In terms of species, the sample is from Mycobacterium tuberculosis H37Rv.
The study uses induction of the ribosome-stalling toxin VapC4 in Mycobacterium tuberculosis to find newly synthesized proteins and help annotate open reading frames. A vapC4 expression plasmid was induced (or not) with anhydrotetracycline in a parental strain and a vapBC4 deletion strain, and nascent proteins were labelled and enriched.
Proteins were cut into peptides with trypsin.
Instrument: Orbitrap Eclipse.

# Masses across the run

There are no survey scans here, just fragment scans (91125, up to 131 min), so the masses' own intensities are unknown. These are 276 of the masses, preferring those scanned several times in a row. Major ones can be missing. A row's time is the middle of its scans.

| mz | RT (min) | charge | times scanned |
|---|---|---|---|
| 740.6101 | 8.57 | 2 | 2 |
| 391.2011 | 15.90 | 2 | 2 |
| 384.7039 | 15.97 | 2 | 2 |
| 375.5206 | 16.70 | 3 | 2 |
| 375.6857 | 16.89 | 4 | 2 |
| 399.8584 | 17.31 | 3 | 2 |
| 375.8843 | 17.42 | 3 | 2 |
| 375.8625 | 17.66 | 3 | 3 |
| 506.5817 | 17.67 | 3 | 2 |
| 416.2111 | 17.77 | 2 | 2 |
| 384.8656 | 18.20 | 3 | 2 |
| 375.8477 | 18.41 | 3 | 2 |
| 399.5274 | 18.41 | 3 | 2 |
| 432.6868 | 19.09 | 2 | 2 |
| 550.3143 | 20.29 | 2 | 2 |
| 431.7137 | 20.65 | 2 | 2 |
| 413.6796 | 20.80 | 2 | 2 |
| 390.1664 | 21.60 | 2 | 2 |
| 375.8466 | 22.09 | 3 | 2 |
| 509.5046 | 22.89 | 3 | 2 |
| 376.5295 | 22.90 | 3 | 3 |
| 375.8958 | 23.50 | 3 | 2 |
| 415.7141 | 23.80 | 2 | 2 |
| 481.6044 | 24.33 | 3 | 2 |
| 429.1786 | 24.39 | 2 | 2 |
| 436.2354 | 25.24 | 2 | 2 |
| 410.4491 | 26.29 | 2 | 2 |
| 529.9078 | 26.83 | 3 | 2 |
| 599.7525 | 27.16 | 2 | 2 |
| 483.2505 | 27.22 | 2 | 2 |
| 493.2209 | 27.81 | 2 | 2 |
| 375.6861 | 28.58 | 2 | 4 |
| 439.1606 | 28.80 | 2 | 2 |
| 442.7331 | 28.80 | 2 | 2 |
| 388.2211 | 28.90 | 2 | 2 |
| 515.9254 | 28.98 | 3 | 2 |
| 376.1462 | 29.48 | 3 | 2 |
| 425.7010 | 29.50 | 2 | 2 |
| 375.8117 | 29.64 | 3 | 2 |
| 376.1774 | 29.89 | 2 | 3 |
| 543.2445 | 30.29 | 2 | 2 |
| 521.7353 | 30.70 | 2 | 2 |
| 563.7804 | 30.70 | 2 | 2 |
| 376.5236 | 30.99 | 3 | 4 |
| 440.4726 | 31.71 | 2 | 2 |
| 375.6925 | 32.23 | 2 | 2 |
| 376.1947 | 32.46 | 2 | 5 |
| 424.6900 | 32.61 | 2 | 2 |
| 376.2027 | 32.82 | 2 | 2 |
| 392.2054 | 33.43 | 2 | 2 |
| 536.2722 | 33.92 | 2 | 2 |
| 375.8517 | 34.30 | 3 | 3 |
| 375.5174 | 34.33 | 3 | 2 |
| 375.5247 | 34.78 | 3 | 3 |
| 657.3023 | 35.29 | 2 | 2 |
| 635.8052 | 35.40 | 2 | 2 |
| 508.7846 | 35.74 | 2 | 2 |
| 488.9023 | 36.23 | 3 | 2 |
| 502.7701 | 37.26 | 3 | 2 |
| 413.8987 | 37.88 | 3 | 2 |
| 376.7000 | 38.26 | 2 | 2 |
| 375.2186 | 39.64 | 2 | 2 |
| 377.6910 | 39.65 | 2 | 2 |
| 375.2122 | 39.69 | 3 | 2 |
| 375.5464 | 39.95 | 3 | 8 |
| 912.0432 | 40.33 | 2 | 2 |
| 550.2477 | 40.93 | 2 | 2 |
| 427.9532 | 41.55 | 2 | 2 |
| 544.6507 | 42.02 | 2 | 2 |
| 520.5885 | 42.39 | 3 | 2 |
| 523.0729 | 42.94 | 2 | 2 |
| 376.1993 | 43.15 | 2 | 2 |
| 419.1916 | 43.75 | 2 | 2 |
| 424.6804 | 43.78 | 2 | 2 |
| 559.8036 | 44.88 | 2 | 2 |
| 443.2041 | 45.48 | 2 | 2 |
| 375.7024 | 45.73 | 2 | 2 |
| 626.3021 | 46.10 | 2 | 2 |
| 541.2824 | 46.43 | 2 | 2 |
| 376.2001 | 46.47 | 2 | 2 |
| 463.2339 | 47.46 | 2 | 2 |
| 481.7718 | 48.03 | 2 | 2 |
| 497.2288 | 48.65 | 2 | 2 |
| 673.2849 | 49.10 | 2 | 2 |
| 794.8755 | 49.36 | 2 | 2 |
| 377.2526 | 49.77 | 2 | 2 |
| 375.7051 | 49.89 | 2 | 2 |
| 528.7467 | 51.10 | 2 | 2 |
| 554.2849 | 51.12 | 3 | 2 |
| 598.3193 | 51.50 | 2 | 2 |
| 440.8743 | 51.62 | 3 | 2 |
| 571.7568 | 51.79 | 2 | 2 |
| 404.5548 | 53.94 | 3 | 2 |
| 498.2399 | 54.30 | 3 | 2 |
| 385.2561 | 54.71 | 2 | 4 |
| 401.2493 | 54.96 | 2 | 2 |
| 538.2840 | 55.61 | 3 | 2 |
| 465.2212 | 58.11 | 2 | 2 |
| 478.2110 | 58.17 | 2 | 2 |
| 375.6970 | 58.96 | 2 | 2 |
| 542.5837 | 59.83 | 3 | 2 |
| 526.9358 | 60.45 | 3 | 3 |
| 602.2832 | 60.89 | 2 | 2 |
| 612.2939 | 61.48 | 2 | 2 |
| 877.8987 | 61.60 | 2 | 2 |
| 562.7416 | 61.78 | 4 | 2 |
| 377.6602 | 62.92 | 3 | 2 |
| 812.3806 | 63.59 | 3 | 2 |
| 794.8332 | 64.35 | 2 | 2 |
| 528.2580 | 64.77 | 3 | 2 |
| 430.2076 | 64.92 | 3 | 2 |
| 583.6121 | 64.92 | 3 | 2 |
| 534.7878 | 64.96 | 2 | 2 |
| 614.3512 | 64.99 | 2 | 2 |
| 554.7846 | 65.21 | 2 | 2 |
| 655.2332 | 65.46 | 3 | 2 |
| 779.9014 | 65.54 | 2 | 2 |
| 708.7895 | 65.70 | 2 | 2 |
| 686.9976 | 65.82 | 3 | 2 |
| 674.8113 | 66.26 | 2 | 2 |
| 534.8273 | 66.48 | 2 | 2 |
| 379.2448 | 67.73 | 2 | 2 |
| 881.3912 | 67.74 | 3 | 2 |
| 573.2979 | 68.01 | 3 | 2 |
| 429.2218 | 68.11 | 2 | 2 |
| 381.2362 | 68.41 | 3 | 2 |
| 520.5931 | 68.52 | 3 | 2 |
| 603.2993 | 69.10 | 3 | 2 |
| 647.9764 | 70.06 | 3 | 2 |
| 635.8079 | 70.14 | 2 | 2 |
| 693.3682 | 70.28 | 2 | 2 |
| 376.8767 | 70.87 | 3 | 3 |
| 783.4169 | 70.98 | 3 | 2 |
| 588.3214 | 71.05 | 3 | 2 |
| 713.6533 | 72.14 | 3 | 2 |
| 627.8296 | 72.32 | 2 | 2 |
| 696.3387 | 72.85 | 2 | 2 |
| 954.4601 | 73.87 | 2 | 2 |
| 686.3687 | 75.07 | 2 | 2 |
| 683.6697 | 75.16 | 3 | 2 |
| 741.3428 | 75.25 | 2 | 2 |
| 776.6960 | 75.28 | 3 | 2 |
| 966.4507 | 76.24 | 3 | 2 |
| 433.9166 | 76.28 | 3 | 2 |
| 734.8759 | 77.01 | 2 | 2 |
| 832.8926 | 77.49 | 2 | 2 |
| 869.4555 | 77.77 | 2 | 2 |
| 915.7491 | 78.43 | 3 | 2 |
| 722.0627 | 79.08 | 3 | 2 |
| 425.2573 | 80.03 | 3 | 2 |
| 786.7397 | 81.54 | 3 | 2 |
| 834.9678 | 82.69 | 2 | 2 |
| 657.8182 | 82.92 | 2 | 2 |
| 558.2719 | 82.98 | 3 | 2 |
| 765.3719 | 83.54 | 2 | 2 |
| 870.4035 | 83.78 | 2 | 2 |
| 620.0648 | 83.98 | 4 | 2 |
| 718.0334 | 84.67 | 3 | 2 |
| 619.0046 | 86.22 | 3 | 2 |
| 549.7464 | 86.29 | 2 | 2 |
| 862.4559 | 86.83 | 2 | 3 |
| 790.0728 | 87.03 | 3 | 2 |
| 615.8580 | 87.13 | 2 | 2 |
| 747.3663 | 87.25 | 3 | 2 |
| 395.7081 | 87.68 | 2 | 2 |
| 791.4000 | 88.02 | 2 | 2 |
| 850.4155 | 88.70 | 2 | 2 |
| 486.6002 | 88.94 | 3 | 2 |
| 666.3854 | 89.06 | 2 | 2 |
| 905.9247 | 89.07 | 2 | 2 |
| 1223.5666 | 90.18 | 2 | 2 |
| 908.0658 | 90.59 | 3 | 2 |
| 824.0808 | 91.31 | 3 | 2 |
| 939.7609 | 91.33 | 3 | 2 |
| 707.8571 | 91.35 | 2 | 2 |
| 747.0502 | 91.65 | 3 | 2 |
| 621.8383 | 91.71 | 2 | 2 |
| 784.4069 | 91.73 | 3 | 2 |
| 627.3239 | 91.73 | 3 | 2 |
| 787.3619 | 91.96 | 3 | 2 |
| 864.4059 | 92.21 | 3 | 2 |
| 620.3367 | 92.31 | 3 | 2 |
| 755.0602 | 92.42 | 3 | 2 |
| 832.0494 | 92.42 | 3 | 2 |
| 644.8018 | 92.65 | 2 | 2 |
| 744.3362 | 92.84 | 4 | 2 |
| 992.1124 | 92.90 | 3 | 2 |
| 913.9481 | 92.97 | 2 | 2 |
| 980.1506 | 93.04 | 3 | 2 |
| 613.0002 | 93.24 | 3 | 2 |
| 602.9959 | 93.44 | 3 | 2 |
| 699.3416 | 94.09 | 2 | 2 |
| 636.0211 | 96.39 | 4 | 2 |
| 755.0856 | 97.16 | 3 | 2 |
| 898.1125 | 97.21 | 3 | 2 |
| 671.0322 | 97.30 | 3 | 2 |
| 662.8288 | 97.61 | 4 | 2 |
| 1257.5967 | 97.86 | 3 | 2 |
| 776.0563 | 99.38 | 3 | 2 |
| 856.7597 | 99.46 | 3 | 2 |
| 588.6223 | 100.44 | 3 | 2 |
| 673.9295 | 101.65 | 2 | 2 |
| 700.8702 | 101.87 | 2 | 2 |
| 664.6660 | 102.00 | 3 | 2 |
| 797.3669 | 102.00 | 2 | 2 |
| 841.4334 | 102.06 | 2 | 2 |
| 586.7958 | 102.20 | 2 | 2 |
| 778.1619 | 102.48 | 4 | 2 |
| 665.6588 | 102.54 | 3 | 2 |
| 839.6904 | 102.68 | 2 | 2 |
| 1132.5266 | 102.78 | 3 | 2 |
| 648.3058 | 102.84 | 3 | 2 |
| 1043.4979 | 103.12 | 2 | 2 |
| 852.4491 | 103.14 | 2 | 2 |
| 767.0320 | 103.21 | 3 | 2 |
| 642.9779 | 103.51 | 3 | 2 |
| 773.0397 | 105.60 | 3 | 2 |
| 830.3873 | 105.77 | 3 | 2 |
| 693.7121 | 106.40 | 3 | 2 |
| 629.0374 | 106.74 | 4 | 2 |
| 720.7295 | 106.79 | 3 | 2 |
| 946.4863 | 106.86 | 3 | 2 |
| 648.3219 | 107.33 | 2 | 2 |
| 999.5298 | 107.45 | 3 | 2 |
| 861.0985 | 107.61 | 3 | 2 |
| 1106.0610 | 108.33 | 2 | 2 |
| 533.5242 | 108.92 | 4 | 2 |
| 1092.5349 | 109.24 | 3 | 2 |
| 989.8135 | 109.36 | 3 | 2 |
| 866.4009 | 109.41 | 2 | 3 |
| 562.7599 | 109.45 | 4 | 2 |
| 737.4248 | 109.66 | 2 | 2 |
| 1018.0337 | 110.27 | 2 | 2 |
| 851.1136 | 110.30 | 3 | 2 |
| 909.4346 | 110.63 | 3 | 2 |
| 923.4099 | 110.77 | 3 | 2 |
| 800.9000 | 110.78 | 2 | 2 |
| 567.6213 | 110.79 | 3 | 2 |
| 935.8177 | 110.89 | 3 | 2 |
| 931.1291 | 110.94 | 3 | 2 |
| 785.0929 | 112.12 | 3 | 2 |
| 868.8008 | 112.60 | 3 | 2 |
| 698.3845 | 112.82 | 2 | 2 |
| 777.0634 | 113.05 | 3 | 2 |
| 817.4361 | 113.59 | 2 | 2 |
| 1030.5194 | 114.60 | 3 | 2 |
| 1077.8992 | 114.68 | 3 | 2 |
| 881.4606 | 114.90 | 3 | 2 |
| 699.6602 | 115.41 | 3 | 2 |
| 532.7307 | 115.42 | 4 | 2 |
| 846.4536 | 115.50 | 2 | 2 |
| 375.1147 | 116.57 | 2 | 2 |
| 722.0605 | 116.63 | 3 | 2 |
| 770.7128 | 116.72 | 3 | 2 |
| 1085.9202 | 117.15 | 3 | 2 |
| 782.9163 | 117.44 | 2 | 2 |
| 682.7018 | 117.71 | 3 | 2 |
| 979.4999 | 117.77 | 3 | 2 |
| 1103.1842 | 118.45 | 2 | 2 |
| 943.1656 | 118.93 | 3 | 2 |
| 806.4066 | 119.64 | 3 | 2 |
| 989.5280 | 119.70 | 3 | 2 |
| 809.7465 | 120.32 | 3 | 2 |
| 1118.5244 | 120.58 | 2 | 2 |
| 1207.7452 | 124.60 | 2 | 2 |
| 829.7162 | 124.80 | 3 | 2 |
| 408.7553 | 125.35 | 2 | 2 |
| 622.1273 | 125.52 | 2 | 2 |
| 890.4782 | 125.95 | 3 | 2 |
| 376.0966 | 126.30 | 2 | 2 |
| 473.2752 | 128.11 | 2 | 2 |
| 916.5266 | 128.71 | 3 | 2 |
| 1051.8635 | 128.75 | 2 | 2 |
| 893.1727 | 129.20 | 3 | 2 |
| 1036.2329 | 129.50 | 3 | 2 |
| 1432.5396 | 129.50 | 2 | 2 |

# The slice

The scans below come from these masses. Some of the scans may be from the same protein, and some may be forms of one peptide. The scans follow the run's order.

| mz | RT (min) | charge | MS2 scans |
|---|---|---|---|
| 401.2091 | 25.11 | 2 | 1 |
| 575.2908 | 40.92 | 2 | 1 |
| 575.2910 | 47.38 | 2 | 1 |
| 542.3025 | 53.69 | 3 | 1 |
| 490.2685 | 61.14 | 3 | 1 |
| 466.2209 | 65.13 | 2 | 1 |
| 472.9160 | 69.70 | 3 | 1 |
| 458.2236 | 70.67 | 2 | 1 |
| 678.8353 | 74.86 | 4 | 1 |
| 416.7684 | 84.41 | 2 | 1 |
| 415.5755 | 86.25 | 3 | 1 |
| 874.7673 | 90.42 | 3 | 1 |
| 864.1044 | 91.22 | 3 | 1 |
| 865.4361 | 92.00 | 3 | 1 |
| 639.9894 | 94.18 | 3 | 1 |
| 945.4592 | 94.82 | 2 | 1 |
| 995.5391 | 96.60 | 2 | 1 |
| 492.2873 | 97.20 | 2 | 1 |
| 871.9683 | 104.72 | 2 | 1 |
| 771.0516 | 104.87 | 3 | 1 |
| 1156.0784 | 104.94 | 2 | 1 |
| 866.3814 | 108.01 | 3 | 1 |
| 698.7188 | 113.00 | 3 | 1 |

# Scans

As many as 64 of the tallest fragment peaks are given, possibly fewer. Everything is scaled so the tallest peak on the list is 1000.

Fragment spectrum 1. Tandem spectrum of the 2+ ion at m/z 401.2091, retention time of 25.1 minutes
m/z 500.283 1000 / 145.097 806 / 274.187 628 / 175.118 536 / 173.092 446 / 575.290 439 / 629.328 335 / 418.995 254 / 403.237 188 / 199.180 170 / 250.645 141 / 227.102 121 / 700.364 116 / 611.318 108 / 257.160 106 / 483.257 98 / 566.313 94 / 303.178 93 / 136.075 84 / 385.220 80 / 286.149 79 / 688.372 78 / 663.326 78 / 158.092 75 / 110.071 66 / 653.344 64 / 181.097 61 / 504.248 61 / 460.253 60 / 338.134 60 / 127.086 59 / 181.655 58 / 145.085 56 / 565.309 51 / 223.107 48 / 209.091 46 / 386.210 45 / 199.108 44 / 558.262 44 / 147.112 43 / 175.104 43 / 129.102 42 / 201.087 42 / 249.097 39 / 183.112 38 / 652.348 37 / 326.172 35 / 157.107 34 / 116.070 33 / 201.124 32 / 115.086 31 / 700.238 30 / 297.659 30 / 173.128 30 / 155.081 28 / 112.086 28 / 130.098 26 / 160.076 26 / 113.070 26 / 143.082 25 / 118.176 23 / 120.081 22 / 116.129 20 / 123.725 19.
Fragment assignments: 175.118 (y1 +R) | 274.187 (y2 +V) | 403.237 (y3 +E) | 500.283 (y4 +P) | 250.645 (y4 2+) | 629.328 (y5 +E) | 700.364 (y6 +A) | 173.092 (b2 +TA) | 157.107 (y1-H2O) | 158.092 (y1-NH3) | 257.160 (y2-NH3) | 385.220 (y3-H2O) | 386.210 (y3-NH3) | 483.257 (y4-NH3) | 611.318 (y5-H2O) | 155.081 (b2-H2O) | 145.097 (a2) | 199.108 (int EP-CO) | 201.087 (int AE) | 209.091 (int EP-H2O) | 227.102 (int EP) | 326.172 (int PEV) | 112.086 (imm(R-NH3))
Proposed peptide: TAEPEVR (firm)
Source protein: ESX-1 secretion system protein EccCb1 (eccCb1, P9WNB1)

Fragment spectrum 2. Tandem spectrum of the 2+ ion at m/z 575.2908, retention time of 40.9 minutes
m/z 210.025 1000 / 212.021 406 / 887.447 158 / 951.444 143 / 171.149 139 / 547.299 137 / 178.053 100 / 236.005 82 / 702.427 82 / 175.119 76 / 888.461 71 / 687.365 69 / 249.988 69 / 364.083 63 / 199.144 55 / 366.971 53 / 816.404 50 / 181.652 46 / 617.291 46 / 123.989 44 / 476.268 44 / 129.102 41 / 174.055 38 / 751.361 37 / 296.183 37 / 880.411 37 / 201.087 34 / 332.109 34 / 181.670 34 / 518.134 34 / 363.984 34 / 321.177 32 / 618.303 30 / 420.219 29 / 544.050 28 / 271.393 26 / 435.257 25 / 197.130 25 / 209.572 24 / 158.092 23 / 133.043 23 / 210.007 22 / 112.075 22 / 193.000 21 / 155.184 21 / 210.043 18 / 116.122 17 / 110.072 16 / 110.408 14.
Fragment assignments: 175.119 (y1 +R) | 476.268 (y4 +AVM) | 751.361 (y6 +M[+15.9949]Q) | 880.411 (y7 +E) | 951.444 (y8 +A) | 199.144 (b2 +VV) | 158.092 (y1-NH3) | 687.365 (y6-CH4SO) | 816.404 (y7-CH4SO) | 887.447 (y8-CH4SO) | 171.149 (a2)
Proposed peptide: VVAEM[+15.9949]QAVMR (good)
Source protein: ESX-1 secretion system protein EccCb1 (eccCb1, P9WNB1)

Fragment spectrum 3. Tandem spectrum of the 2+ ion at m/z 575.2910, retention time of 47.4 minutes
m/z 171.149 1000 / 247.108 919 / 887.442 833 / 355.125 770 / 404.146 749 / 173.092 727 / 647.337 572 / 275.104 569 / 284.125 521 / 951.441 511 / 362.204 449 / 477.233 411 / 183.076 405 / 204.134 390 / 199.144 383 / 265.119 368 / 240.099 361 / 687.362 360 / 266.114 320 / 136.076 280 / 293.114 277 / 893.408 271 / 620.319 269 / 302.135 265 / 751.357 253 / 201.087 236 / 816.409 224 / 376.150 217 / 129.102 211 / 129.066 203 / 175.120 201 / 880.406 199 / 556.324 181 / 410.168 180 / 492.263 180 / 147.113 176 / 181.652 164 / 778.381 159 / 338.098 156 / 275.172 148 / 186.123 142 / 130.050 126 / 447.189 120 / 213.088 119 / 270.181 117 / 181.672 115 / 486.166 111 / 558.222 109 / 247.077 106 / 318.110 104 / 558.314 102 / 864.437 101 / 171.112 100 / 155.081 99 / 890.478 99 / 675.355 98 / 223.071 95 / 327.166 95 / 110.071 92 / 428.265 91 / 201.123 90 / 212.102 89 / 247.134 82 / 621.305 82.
Same precursor as scan 2, but 6 min later. A modification may sit on another residue here, which would move the fragments between the two sites. Shared peaks include that scan's b2, y1, y6, y7 and y8.
Fragment assignments: 175.120 (y1 +R) | 492.263 (y4 +AVM[+15.9949]) | 620.319 (y5 +Q) | 751.357 (y6 +M) | 880.406 (y7 +E) | 951.441 (y8 +A) | 199.144 (b2 +VV) | 270.181 (b3 +A) | 428.265 (y4-CH4SO) | 556.324 (y5-CH4SO) | 687.362 (y6-CH4SO) | 816.409 (y7-CH4SO) | 887.442 (y8-CH4SO) | 171.149 (a2)
Proposed peptide: VVAEMQAVM[+15.9949]R (firm)
Source protein: ESX-1 secretion system protein EccCb1 (eccCb1, P9WNB1)

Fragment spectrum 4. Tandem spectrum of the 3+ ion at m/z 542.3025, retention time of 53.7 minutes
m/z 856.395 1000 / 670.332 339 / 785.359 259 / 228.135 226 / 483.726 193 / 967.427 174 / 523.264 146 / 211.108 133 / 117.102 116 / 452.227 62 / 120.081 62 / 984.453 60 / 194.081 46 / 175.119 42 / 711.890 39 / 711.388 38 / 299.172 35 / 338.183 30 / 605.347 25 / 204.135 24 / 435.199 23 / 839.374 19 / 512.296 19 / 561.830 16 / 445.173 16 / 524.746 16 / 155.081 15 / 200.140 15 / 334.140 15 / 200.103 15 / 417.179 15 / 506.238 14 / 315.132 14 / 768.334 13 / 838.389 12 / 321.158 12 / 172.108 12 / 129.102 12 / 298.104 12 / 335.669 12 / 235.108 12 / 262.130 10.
Fragment assignments: 204.135 (y2 +GK) | 512.296 (b9 2+) | 561.830 (b10 2+ +V) | 605.347 (b11 2+ +S) | 711.388 (b13 2+ +PD) | 129.102 (y1-H2O) | 120.081 (imm(F)) | 711.890 (b13 2+ M+1)
Proposed peptide: RRPPGQAFLVSPDGK (good)
Source protein: ESX-1 secretion system protein EccCb1 (eccCb1, P9WNB1)
Probable second peptide in the scan: VQADFANYR/2 at m/z 542.26, with 175.119 (y1) | 228.135 (b2) | 299.172 (b3) | 338.183 (y2) | 452.227 (y3) | 523.264 (y4) | 670.332 (y5) | 785.359 (y6) | 856.395 (y7) | 984.453 (y8)

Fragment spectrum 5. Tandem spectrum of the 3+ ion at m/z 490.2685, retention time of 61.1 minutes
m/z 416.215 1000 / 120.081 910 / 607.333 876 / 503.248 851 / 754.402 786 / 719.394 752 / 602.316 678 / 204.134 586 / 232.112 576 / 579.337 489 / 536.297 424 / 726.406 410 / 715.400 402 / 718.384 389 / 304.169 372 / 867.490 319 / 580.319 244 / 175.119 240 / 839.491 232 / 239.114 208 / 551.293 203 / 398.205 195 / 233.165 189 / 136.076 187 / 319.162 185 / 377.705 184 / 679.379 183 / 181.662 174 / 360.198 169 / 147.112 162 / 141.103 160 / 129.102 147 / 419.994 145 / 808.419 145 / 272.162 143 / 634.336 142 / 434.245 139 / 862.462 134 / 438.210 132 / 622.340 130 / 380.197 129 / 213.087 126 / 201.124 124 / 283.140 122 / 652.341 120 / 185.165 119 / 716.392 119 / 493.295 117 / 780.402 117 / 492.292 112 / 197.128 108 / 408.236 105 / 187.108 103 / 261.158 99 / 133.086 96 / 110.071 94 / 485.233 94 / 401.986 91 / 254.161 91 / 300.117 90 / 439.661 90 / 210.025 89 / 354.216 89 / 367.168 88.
Fragment assignments: 147.112 (y1 +K) | 204.134 (y2 +G) | 319.162 (y3 +D) | 416.215 (y4 +P) | 503.248 (y5 +S) | 602.316 (y6 +V) | 715.400 (y7 +L) | 862.462 (y8 +F) | 254.161 (b2 +RP) | 408.236 (b4 +PG) | 536.297 (b5 +Q) | 607.333 (b6 +A) | 304.169 (b6 2+) | 754.402 (b7 +F) | 377.705 (b7 2+) | 867.490 (b8 +L) | 434.245 (b8 2+) | 129.102 (y1-H2O) | 187.108 (y2-NH3) | 398.205 (y4-H2O) | 485.233 (y5-H2O) | 579.337 (a6) | 726.406 (a7) | 839.491 (a8) | 213.087 (int PD) | 233.165 (int FL-CO) | 261.158 (int FL) | 283.140 (int PGQ) | 300.117 (int SPD) | 380.197 (int PPGQ) | 120.081 (imm(F))
Proposed peptide: RPPGQAFLVSPDGK (firm)
Source protein: ESX-1 secretion system protein EccCb1 (eccCb1, P9WNB1)

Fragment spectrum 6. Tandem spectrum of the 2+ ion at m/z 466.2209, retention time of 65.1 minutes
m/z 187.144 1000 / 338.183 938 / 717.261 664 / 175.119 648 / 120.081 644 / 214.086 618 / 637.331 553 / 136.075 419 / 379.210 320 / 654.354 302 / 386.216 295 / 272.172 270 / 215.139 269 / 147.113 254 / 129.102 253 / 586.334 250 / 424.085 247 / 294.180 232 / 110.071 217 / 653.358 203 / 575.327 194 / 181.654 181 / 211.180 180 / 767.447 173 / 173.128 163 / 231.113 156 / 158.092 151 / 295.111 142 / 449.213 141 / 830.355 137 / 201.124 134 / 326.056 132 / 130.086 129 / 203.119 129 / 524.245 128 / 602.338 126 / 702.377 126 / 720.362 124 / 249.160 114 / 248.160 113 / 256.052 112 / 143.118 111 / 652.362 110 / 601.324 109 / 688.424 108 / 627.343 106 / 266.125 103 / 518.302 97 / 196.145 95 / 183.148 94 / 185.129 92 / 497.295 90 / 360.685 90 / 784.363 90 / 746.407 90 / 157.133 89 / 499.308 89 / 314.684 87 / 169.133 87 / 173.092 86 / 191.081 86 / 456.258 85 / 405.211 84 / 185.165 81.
Fragment assignments: 175.119 (y1 +R) | 338.183 (y2 +Y) | 524.245 (y4 +AD) | 637.331 (y5 +L) | 784.363 (y6 +M[+15.9949]) | 295.111 (b2 +FM[+15.9949]) | 158.092 (y1-NH3) | 720.362 (y6-CH4SO) | 231.113 (b2-CH4SO) | 120.081 (imm(F)) | 136.075 (imm(Y))
Proposed peptide: FM[+15.9949]LADYR (firm)
Source protein: ESX-1 secretion system protein EccCb1 (eccCb1, P9WNB1)

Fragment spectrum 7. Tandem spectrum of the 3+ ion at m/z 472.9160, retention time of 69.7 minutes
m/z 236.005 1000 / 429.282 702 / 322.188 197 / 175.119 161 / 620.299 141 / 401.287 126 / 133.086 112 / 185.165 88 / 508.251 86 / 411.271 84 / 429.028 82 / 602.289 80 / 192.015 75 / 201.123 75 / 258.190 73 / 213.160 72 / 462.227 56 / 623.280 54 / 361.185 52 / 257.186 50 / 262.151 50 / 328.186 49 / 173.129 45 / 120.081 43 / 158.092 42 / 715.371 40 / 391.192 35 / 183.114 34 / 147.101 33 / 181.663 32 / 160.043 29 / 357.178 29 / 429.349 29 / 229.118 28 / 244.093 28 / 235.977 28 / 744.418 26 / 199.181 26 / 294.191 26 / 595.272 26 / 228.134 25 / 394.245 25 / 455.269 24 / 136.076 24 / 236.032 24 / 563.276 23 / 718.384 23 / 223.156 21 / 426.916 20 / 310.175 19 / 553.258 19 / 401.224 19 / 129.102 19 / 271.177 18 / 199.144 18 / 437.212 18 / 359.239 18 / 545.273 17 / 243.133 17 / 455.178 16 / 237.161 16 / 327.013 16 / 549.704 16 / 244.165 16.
Fragment assignments: 175.119 (y1 +R) | 262.151 (y2 +S) | 391.192 (y3 +E) | 462.227 (y4 +A) | 563.276 (y5 +T) | 620.299 (y6 +G) | 545.273 (y10 2+) | 229.118 (b2 +EV) | 328.186 (b3 +V) | 158.092 (y1-NH3) | 602.289 (y6-H2O) | 715.371 (y7-H2O) | 310.175 (b3-H2O) | 201.123 (a2)
Proposed peptide: EVVLDQLGTAESR (firm)
Source protein: ESX-1 secretion system protein EccCb1 (eccCb1, P9WNB1)

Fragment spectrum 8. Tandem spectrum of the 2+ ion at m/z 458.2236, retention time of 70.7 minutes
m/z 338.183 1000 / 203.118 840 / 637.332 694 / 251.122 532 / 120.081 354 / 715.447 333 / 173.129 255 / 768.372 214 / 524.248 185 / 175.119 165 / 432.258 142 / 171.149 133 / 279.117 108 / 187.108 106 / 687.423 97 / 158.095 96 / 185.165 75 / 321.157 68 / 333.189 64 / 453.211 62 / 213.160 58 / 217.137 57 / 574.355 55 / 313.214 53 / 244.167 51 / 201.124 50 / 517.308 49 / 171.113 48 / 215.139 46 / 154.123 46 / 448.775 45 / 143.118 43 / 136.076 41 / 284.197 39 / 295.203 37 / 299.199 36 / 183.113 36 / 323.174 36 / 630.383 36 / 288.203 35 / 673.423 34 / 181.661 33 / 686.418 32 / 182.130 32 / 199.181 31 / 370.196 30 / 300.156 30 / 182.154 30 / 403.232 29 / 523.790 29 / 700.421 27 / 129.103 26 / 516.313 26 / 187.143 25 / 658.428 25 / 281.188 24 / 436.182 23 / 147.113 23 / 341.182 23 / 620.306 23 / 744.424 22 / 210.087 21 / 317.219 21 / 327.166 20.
Compared with scan 6, the neutral mass is about 15.99 Da lighter. Recurring here: scan 6's y1, y2, y4 and y5. Moved by the same mass: that scan's b2 to 279.117, y6 to 768.372.
Fragment assignments: 175.119 (y1 +R) | 338.183 (y2 +Y) | 453.211 (y3 +D) | 524.248 (y4 +A) | 637.332 (y5 +L) | 768.372 (y6 +M) | 279.117 (b2 +FM) | 158.095 (y1-NH3) | 321.157 (y2-NH3) | 436.182 (y3-NH3) | 620.306 (y5-NH3) | 251.122 (a2) | 300.156 (int LAD) | 120.081 (imm(F)) | 136.076 (imm(Y))
Proposed peptide: FMLADYR (firm)
Source protein: ESX-1 secretion system protein EccCb1 (eccCb1, P9WNB1)

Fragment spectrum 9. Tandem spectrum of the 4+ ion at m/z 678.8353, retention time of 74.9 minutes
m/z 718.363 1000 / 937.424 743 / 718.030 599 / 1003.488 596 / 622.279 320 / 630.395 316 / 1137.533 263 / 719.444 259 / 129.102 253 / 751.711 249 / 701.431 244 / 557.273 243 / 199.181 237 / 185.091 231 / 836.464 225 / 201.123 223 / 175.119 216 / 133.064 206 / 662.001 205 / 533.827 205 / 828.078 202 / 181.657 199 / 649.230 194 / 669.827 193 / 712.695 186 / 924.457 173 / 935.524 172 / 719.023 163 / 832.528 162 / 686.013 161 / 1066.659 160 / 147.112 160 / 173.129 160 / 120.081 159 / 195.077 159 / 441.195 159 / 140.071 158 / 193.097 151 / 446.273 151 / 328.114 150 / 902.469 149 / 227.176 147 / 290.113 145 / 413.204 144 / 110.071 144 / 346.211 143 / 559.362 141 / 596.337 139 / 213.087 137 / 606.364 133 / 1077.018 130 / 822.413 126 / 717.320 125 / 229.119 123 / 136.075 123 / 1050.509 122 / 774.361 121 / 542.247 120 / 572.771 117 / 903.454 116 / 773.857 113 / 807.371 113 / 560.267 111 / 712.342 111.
Fragment assignments: 147.112 (y1 +K) | 346.211 (y4 +GAA) | 606.364 (y6 +IF) | 719.444 (y7 +L) | 832.528 (y8 +L) | 1066.659 (y10 +PH) | 533.827 (y10 2+) | 662.001 (y17 3+) | 718.030 (y19 3+ +PA) | 751.711 (y20 3+ +T) | 560.267 (b5) | 129.102 (y1-H2O) | 201.123 (y2-NH3) | 213.087 (b2-H2O) | 328.114 (b3-H2O) | 441.195 (b4-H2O) | 542.247 (b5-H2O) | 110.071 (imm(H)) | 120.081 (imm(F)) | 718.363 (y19 3+ M+1)
Proposed peptide: ETDLTPAHC[+57.0215]HMHTNPHLLIFGAAK with an M+1 precursor (good)
Source protein: ESX-1 secretion system protein EccCb1 (eccCb1, P9WNB1)

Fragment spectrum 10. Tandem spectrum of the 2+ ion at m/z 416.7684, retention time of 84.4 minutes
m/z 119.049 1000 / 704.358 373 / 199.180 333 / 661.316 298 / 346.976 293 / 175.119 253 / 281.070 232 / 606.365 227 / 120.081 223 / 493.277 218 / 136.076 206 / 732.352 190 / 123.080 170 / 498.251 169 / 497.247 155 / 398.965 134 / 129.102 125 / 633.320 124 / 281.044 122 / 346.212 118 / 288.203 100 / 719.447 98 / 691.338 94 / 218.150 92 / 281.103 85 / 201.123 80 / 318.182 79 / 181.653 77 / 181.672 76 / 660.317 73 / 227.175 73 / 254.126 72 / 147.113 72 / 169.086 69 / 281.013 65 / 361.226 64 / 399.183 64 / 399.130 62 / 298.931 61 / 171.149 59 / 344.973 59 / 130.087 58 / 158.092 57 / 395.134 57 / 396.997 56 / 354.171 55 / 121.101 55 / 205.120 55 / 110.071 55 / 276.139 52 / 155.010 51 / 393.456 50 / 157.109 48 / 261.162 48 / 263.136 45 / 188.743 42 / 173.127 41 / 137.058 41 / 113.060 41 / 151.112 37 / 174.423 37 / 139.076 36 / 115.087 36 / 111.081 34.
Fragment assignments: 147.113 (y1 +K) | 218.150 (y2 +A) | 346.212 (y4 +GA) | 493.277 (y5 +F) | 606.365 (y6 +I) | 719.447 (y7 +L) | 227.175 (b2 +LL) | 129.102 (y1-H2O) | 130.087 (y1-NH3) | 201.123 (y2-NH3) | 199.180 (a2) | 318.182 (int IFG) | 120.081 (imm(F))
Proposed peptide: LLIFGAAK (firm)
Source protein: ESX-1 secretion system protein EccCb1 (eccCb1, P9WNB1)

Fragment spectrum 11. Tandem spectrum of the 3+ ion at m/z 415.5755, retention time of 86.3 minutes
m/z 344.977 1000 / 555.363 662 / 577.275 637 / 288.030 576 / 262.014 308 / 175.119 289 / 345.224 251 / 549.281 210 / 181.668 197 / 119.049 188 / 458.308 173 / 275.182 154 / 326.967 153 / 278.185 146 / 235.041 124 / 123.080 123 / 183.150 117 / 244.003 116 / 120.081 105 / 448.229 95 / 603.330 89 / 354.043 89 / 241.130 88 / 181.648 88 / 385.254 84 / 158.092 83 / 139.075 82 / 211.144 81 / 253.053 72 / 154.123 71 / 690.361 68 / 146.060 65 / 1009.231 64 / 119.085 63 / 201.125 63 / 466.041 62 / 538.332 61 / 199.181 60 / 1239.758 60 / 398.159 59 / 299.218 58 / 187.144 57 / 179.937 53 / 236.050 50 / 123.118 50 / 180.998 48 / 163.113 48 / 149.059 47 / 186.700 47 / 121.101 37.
Fragment assignments: 175.119 (y1 +R) | 345.224 (y3 +GL) | 458.308 (y4 +I) | 555.363 (y5 +P) | 278.185 (y5 2+) | 448.229 (b3 +TRW[+3.9949]) | 577.275 (b4 +E) | 690.361 (b5 +I) | 158.092 (y1-NH3) | 538.332 (y5-NH3) | 241.130 (b2-NH3) | 549.281 (a4)
Proposed peptide: TRW[+3.9949]EIPIGLR (good)
Source protein: ESX-1 secretion system protein EccCb1 (eccCb1, P9WNB1)

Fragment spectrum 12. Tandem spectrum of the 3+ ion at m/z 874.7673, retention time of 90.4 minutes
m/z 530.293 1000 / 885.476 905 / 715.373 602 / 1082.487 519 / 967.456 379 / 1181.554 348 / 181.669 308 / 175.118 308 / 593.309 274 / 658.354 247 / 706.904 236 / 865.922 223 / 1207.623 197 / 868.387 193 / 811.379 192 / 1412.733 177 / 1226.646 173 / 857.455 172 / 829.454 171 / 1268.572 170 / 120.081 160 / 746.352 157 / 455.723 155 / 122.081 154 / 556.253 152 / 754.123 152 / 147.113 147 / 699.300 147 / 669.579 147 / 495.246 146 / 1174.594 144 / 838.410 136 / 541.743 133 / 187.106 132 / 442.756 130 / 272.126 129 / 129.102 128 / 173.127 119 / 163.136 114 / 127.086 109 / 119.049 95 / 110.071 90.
Fragment assignments: 147.113 (y1 +K) | 530.293 (y5) | 658.354 (y7 +GA) | 715.373 (y8 +G) | 885.476 (y10 +GI) | 1226.646 (y14) | 593.309 (b5) | 811.379 (b6 +W[+31.9898]) | 868.387 (b7 +G) | 967.456 (b8 +V) | 1082.487 (b9 +D) | 541.743 (b9 2+) | 1181.554 (b10 +V) | 1268.572 (b11 +S) | 129.102 (y1-H2O) | 187.106 (y2-NH3) | 110.071 (imm(H))
Proposed peptide: HLQDVW[+31.9898]GVDVSGAGGNIGIGGAPQTGK (good)
Source protein: ESX-1 secretion system protein EccCb1 (eccCb1, P9WNB1)

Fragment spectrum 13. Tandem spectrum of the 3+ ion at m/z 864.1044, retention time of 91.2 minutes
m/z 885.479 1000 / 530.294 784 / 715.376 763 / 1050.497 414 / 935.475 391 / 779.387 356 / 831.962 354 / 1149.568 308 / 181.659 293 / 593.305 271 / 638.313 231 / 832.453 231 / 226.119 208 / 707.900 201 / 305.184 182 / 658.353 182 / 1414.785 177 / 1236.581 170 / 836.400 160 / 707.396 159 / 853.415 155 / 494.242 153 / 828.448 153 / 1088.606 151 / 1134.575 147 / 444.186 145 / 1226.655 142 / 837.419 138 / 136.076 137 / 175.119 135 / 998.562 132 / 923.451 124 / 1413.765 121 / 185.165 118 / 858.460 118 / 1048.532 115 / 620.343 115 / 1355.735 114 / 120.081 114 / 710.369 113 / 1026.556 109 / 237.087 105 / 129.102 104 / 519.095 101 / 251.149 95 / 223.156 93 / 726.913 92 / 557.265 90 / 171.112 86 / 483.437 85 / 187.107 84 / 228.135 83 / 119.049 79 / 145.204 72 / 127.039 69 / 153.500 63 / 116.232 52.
Relative to scan 12, this peptide measures about 31.99 Da lighter. The peaks in common include that scan's b5, y5, y7, y8, y10 and y14. Shifted by that mass: that scan's b6 to 779.387, b7 to 836.400, b8 to 935.475, b9 to 1050.497, b10 to 1149.568.
Fragment assignments: 305.184 (y3 +TGK) | 530.294 (y5 +PQ) | 658.353 (y7 +GA) | 715.376 (y8 +G) | 828.448 (y9 +I) | 885.479 (y10 +G) | 998.562 (y11 +I) | 1226.655 (y14 +GGN) | 251.149 (b2 +HL) | 494.242 (b4 +QD) | 593.305 (b5 +V) | 779.387 (b6 +W) | 836.400 (b7 +G) | 935.475 (b8 +V) | 1050.497 (b9 +D) | 1149.568 (b10 +V) | 1236.581 (b11 +S) | 853.415 (b17 2+) | 129.102 (y1-H2O) | 187.107 (y2-NH3) | 638.313 (b12-H2O 2+) | 1134.575 (b24-H2O 2+) | 223.156 (a2) | 171.112 (int IG) | 226.119 (int PQ) | 228.135 (int NI)
Proposed peptide: HLQDVWGVDVSGAGGNIGIGGAPQTGK (firm)
Source protein: ESX-1 secretion system protein EccCb1 (eccCb1, P9WNB1)

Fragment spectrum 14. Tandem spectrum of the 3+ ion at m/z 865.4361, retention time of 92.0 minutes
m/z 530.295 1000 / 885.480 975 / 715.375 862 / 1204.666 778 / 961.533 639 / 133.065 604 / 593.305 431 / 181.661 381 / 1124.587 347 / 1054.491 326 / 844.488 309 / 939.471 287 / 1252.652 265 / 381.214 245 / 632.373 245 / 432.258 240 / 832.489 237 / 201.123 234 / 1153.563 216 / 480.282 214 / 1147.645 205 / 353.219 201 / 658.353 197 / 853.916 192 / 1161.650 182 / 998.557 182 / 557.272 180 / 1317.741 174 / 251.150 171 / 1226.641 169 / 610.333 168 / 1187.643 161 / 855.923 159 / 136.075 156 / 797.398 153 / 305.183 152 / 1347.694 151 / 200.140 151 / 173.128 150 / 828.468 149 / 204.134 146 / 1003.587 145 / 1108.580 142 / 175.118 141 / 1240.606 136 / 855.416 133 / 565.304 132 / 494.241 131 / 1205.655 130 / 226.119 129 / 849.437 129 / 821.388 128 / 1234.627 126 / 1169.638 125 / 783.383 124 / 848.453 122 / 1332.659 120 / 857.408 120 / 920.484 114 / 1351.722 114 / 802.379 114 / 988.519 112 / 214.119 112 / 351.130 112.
Against scan 13, the neutral mass is about 4.00 Da heavier. The peaks in common include scan 13's b5, y3, y5, y7, y8, y10, y11 and y14. Moved by the same mass, divided by the ion's charge: scan 13's b6 to 783.383, b8 to 939.471, b9 to 1054.491, b10 to 1153.563, b17 2+ to 855.416.
Fragment assignments: 204.134 (y2 +GK) | 305.183 (y3 +T) | 530.295 (y5 +PQ) | 658.353 (y7 +GA) | 715.375 (y8 +G) | 828.468 (y9 +I) | 885.480 (y10 +G) | 998.557 (y11 +I) | 1169.638 (y13 +GN) | 1226.641 (y14 +G) | 251.150 (b2 +HL) | 494.241 (b4 +QD) | 593.305 (b5 +V) | 783.383 (b6 +W[+3.9949]) | 939.471 (b8 +GV) | 1054.491 (b9 +D) | 1153.563 (b10 +V) | 1240.606 (b11 +S) | 855.416 (b17 2+) | 226.119 (int GAP) | 855.923 (b17 2+ M+1)
Proposed peptide: HLQDVW[+3.9949]GVDVSGAGGNIGIGGAPQTGK (good)
Source protein: ESX-1 secretion system protein EccCb1 (eccCb1, P9WNB1)

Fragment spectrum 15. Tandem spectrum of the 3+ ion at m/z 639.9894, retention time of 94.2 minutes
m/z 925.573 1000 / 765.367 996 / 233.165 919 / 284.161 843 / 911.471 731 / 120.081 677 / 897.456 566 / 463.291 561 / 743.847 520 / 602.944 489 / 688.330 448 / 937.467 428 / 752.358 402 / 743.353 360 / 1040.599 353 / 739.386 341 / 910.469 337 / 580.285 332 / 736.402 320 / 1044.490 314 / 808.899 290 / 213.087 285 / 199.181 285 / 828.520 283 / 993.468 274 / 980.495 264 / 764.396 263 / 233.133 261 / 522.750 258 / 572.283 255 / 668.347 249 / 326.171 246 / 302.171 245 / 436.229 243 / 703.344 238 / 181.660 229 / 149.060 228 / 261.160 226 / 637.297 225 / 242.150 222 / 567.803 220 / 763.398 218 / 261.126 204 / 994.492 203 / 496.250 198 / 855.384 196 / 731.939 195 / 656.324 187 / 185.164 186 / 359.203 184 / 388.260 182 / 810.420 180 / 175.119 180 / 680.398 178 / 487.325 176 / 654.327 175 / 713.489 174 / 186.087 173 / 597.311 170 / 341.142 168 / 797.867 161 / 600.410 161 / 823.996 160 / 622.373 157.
Fragment assignments: 175.119 (y1 +R) | 359.203 (y3 +SP) | 597.311 (y5 +TH) | 668.347 (y6 +A) | 739.386 (y7 +A) | 810.420 (y8 +A) | 897.456 (y9 +S) | 1044.490 (y10 +M[+15.9949]) | 522.750 (y10 2+) | 572.283 (y11 2+ +V) | 688.330 (y13 2+ +TM) | 752.358 (y14 2+ +Q) | 808.899 (y15 2+ +L) | 302.171 (b3 +STL) | 580.285 (y5-NH3) | 980.495 (y10-CH4SO) | 656.324 (y13-CH4SO 2+) | 743.353 (y14-H2O 2+) | 743.847 (y14-NH3 2+) | 284.161 (b3-H2O)
Proposed peptide: STLLQTMVM[+15.9949]SAAATHSPR (firm)
Source protein: ESX-1 secretion system protein EccCb1 (eccCb1, P9WNB1)
Probable second peptide in the scan: HANLGSGQIDPDLLVAAVK/3 at m/z 640.02, with 436.229 (b4) | 487.325 (y5) | 600.410 (y6) | 713.489 (y7) | 765.367 (b8) | 828.520 (y8) | 925.573 (y9) | 1040.599 (y10)

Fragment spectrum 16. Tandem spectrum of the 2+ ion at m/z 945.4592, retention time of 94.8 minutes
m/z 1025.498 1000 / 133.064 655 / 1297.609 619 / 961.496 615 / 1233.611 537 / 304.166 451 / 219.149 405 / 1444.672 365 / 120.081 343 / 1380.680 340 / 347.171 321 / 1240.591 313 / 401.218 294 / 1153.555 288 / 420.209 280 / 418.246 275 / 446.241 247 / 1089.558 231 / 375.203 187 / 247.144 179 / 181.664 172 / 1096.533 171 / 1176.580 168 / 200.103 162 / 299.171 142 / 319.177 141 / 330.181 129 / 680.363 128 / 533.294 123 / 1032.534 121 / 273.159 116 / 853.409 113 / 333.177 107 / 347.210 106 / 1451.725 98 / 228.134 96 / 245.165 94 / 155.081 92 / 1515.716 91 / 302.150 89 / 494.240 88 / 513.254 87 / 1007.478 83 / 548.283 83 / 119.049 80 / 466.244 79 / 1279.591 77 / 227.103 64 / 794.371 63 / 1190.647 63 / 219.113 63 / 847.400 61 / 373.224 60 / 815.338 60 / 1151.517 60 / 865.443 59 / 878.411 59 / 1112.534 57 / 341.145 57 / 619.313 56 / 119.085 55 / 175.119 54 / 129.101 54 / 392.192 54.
Fragment assignments: 333.177 (y3 +GEK) | 420.209 (y4 +S) | 533.294 (y5 +L) | 680.363 (y6 +F) | 1025.498 (y9 +PTM[+15.9949]) | 513.254 (y9 2+) | 1096.533 (y10 +A) | 1153.555 (y11 +G) | 1240.591 (y12 +S) | 1297.609 (y13 +G) | 1444.672 (y14 +F) | 1515.716 (y15 +A) | 247.144 (b2 +FV) | 304.166 (b3 +G) | 375.203 (b4 +A) | 446.241 (b5 +A) | 129.101 (y1-H2O) | 961.496 (y9-CH4SO) | 1032.534 (y10-CH4SO) | 1089.558 (y11-CH4SO) | 1233.611 (y13-CH4SO) | 1279.591 (y13-H2O) | 1380.680 (y14-CH4SO) | 1451.725 (y15-CH4SO) | 219.149 (a2) | 347.210 (a4) | 418.246 (a5) | 200.103 (int GAA) | 219.113 (int AF) | 228.134 (int VGA) | 299.171 (int VGAA) | 347.171 (int GAAF) | 120.081 (imm(F))
Proposed peptide: FVGAAFGSGAPTM[+15.9949]FLSGEK (firm)
Source protein: ESX-1 secretion system protein EccCb1 (eccCb1, P9WNB1)

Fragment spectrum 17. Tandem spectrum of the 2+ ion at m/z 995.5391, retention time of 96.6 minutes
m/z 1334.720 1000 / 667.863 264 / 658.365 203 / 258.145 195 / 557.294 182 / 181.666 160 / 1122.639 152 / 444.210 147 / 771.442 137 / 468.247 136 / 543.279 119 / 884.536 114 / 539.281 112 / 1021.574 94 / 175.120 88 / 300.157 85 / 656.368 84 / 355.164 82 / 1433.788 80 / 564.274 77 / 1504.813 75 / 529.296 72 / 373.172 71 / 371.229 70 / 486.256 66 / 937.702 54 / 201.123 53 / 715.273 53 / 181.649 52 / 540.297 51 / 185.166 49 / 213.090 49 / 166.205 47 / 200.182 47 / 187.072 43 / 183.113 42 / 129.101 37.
Fragment assignments: 175.120 (y1 +R) | 658.365 (y7) | 771.442 (y8 +L) | 884.536 (y9 +L) | 1122.639 (y11 +TH) | 1334.720 (y13 +PD) | 667.863 (y13 2+) | 1433.788 (y14 +V) | 1504.813 (y15 +A) | 258.145 (b3 +SGL) | 371.229 (b4 +L) | 486.256 (b5 +D) | 557.294 (b6 +A) | 656.368 (b7 +V) | 468.247 (b5-H2O) | 539.281 (b6-H2O) | 529.296 (a6) | 187.072 (int DA) | 300.157 (int LDA)
Proposed peptide: SGLLDAVPDTHLLGAGAINR (firm)
Source protein: ESX-1 secretion system protein EccCb1 (eccCb1, P9WNB1)

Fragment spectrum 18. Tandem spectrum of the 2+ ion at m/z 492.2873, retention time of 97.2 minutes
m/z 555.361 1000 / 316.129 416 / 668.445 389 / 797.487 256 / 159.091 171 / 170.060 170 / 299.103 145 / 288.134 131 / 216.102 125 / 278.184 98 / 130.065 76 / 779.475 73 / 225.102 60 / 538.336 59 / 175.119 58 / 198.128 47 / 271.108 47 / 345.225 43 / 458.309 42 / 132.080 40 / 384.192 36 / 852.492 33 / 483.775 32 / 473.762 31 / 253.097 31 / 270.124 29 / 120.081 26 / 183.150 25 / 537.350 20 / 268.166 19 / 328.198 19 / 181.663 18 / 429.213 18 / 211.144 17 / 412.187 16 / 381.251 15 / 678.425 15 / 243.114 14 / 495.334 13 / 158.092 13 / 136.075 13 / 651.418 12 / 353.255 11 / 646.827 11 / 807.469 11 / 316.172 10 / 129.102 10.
Against scan 11, the neutral mass is about 261.14 Da lighter. The peaks in common include that scan's y1, y3, y4, y5 and y5 2+. Moved by the same mass: scan 11's b4 to 316.129 (b2 here), b5 to 429.213 (b3 here).
Fragment assignments: 175.119 (y1 +R) | 345.225 (y3 +GL) | 458.309 (y4 +I) | 555.361 (y5 +P) | 278.184 (y5 2+) | 668.445 (y6 +I) | 797.487 (y7 +E) | 316.129 (b2 +WE) | 429.213 (b3 +I) | 158.092 (y1-NH3) | 328.198 (y3-NH3) | 538.336 (y5-NH3) | 651.418 (y6-NH3) | 779.475 (y7-H2O) | 288.134 (a2) | 483.775 (p-NH3 2+) | 183.150 (int IP-CO) | 211.144 (int IP) | 268.166 (int PIG) | 381.251 (int IPIG) | 159.091 (imm(W))
Proposed peptide: WEIPIGLR (firm)
Source protein: ESX-1 secretion system protein EccCb1 (eccCb1, P9WNB1)

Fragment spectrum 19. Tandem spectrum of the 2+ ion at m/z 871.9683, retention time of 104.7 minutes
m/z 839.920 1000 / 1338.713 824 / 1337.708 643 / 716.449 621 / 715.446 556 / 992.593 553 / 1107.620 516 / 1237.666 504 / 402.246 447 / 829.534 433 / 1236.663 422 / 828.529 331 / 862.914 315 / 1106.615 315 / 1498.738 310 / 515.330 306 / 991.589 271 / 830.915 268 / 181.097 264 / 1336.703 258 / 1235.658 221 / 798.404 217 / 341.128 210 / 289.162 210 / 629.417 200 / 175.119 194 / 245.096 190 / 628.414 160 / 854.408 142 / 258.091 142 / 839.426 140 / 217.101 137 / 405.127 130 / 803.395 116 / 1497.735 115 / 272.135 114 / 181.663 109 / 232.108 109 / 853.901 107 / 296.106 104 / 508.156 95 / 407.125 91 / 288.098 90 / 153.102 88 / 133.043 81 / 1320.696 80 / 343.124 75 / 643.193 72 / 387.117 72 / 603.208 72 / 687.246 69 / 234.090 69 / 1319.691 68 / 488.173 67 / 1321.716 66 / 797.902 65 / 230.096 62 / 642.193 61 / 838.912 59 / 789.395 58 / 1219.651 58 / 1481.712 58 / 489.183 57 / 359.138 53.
Fragment assignments: 343.124 (b4-NH3)
Proposed peptide: NSASLDEAVQALAVNLK (tentative)
Source protein: ESX-1 secretion system protein EccCb1 (eccCb1, P9WNB1), if the peptide is right
Probable second peptide in the scan: M[+15.9949]PC[+57.0215]TEDYLSLILNR/2 at m/z 870.92, with 175.119 (y1) | 245.096 (b2) | 289.162 (y2) | 402.246 (y3) | 405.127 (b3) | 515.330 (y4) | 628.414 (y5) | 715.446 (y6) | 828.529 (y7) | 991.589 (y8) | 1106.615 (y9) | 1235.658 (y10) | 1336.703 (y11)

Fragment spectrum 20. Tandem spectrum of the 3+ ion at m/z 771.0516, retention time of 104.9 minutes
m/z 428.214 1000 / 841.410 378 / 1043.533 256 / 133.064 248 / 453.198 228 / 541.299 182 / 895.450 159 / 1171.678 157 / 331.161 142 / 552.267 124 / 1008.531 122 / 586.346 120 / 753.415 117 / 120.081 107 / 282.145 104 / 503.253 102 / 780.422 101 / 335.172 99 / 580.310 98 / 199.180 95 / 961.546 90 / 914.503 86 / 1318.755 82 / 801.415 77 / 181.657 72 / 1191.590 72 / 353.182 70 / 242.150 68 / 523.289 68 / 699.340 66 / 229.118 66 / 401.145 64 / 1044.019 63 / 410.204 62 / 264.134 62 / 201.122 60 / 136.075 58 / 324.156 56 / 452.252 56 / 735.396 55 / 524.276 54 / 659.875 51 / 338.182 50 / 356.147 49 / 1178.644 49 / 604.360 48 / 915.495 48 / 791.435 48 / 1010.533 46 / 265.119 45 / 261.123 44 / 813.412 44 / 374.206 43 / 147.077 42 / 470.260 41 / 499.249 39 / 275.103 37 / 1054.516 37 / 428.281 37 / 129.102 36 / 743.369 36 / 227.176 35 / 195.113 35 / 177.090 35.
Fragment assignments: 147.077 (y2 +AG) | 331.161 (y4 +PS) | 428.214 (y5 +P) | 499.249 (y6 +A) | 229.118 (b2 +EV) | 470.260 (b4 +IQ) | 541.299 (b5 +A) | 801.415 (b7 +PY) | 914.503 (b8 +I) | 1043.533 (b9 +E) | 410.204 (y5-H2O) | 699.340 (y8-H2O) | 452.252 (b4-H2O) | 523.289 (b5-H2O) | 524.276 (b5-NH3) | 201.122 (a2) | 195.113 (int PP) | 242.150 (int IQ) | 261.123 (int PY) | 264.134 (int PPS-H2O) | 282.145 (int PPS) | 324.156 (int EPP) | 353.182 (int APPS) | 356.147 (int PEE) | 374.206 (int PYI) | 453.198 (int EPPE) | 503.253 (int PYIE) | 552.267 (int PPEEV) | 120.081 (imm(F)) | 136.075 (imm(Y))
Proposed peptide: EVIQAPYIEPPEEVFAAPPSAG (good)
Source protein: ESX-1 secretion system protein EccCb1 (eccCb1, P9WNB1)

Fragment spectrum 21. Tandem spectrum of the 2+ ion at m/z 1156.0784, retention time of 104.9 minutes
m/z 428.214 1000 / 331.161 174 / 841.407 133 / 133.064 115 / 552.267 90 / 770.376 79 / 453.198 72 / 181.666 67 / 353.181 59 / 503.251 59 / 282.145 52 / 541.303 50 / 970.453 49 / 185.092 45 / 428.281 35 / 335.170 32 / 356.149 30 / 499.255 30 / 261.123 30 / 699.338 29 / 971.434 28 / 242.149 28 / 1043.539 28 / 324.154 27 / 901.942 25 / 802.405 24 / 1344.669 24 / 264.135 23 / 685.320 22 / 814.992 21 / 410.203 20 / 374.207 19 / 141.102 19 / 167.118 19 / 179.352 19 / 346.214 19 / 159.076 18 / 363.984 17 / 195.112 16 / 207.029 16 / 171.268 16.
The same neutral mass as scan 20, at another charge and at about the same time. Shared peaks include that scan's b5, b9, y4, y5 and y6.
Fragment assignments: 331.161 (y4) | 428.214 (y5 +P) | 499.255 (y6 +A) | 541.303 (b5) | 1043.539 (b9) | 410.203 (y5-H2O) | 699.338 (y8-H2O) | 159.076 (int SA) | 167.118 (int PP-CO) | 185.092 (int PS) | 195.112 (int PP) | 242.149 (int IQ) | 261.123 (int PY) | 264.135 (int PPS-H2O) | 282.145 (int PPS) | 324.154 (int EPP) | 353.181 (int APPS) | 374.207 (int PYI) | 453.198 (int EPPE) | 503.251 (int PYIE) | 552.267 (int PPEEV)
Proposed peptide: EVIQAPYIEPPEEVFAAPPSAG (tentative)
Source protein: ESX-1 secretion system protein EccCb1 (eccCb1, P9WNB1), if the peptide is right

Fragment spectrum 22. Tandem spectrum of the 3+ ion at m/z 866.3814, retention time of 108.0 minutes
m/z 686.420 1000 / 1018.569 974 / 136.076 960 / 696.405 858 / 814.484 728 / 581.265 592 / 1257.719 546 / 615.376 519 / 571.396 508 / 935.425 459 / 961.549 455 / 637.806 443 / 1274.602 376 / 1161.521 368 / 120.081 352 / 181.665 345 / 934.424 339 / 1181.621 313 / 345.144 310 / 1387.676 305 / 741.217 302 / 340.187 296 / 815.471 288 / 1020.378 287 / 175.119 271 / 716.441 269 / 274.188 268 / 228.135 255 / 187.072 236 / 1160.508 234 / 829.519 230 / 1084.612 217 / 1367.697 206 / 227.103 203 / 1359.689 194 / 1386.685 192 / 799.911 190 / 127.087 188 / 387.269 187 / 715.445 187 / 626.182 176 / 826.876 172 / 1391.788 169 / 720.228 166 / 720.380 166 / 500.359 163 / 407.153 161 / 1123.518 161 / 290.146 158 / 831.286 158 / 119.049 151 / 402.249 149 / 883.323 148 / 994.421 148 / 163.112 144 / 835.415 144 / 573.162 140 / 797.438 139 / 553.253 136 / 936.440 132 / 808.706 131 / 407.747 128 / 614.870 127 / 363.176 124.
Fragment assignments: no assignments
Proposed peptide: none found

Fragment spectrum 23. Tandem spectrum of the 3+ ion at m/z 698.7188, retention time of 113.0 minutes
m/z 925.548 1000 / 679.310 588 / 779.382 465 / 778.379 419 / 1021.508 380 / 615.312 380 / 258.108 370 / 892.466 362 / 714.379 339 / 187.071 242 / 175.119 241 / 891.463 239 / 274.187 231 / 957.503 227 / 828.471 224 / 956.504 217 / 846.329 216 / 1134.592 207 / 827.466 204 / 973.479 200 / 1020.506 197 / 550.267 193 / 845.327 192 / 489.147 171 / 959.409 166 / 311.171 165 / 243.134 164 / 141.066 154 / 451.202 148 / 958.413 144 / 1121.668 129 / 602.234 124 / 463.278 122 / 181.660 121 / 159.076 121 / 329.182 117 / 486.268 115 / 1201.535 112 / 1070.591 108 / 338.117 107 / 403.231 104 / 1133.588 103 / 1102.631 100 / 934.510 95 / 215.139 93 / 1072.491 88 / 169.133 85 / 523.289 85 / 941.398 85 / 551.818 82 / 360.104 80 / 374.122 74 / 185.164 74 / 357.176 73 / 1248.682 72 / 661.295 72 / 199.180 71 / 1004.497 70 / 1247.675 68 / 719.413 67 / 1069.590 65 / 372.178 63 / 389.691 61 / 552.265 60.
Fragment assignments: 175.119 (y1 +R) | 925.548 (y8) | 463.278 (y8 2+) | 1121.668 (y10 +PV) | 338.117 (b2 +M[+15.9949]W[+3.9949]) | 451.202 (b3 +L) | 973.479 (b8)
Proposed peptide: M[+15.9949]W[+3.9949]LPPLTNPVPLNELIAR (tentative)
Source protein: ESX-1 secretion system protein EccCb1 (eccCb1, P9WNB1), if the peptide is right

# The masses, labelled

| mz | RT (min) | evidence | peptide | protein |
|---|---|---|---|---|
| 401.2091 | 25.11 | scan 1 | TAEPEVR | eccCb1 |
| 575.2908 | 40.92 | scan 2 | VVAEM[+15.9949]QAVMR | eccCb1 |
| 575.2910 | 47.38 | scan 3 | VVAEMQAVM[+15.9949]R | eccCb1 |
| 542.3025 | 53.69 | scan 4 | RRPPGQAFLVSPDGK | eccCb1 |
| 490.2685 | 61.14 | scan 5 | RPPGQAFLVSPDGK | eccCb1 |
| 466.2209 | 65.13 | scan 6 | FM[+15.9949]LADYR | eccCb1 |
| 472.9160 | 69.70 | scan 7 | EVVLDQLGTAESR | eccCb1 |
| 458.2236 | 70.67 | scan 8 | FMLADYR | eccCb1 |
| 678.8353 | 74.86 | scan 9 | ETDLTPAHC[+57.0215]HMHTNPHLLIFGAAK with an M+1 precursor | eccCb1 |
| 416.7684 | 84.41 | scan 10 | LLIFGAAK | eccCb1 |
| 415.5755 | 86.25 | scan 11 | TRW[+3.9949]EIPIGLR | eccCb1 |
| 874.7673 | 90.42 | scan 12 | HLQDVW[+31.9898]GVDVSGAGGNIGIGGAPQTGK | eccCb1 |
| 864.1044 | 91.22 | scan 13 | HLQDVWGVDVSGAGGNIGIGGAPQTGK | eccCb1 |
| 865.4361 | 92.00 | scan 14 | HLQDVW[+3.9949]GVDVSGAGGNIGIGGAPQTGK | eccCb1 |
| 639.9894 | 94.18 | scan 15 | STLLQTMVM[+15.9949]SAAATHSPR | eccCb1 |
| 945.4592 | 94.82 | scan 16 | FVGAAFGSGAPTM[+15.9949]FLSGEK | eccCb1 |
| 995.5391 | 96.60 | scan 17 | SGLLDAVPDTHLLGAGAINR | eccCb1 |
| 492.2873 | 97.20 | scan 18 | WEIPIGLR | eccCb1 |
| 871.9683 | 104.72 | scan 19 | NSASLDEAVQALAVNLK (uncertain) | eccCb1, if the peptide is right |
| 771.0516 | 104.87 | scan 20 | EVIQAPYIEPPEEVFAAPPSAG | eccCb1 |
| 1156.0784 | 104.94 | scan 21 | EVIQAPYIEPPEEVFAAPPSAG (uncertain) | eccCb1, if the peptide is right |
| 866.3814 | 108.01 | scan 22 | no label | - |
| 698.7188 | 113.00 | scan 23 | M[+15.9949]W[+3.9949]LPPLTNPVPLNELIAR (only a guess) | eccCb1, if the peptide is right |

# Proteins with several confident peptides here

- Scans 1, 2, 3, 4, 5, 6, 7, 8, 9, 10, 11, 12, 13, 14, 15, 16, 17, 18 and 20: 15 peptides of ESX-1 secretion system protein EccCb1 (eccCb1, P9WNB1). These scans cover residues 2-8, 12-24, 64-108, 146-155, 346-379, 404-430, 525-543 and 555-591 of its 591 residues. Scans 19, 21 and 23 may belong here too.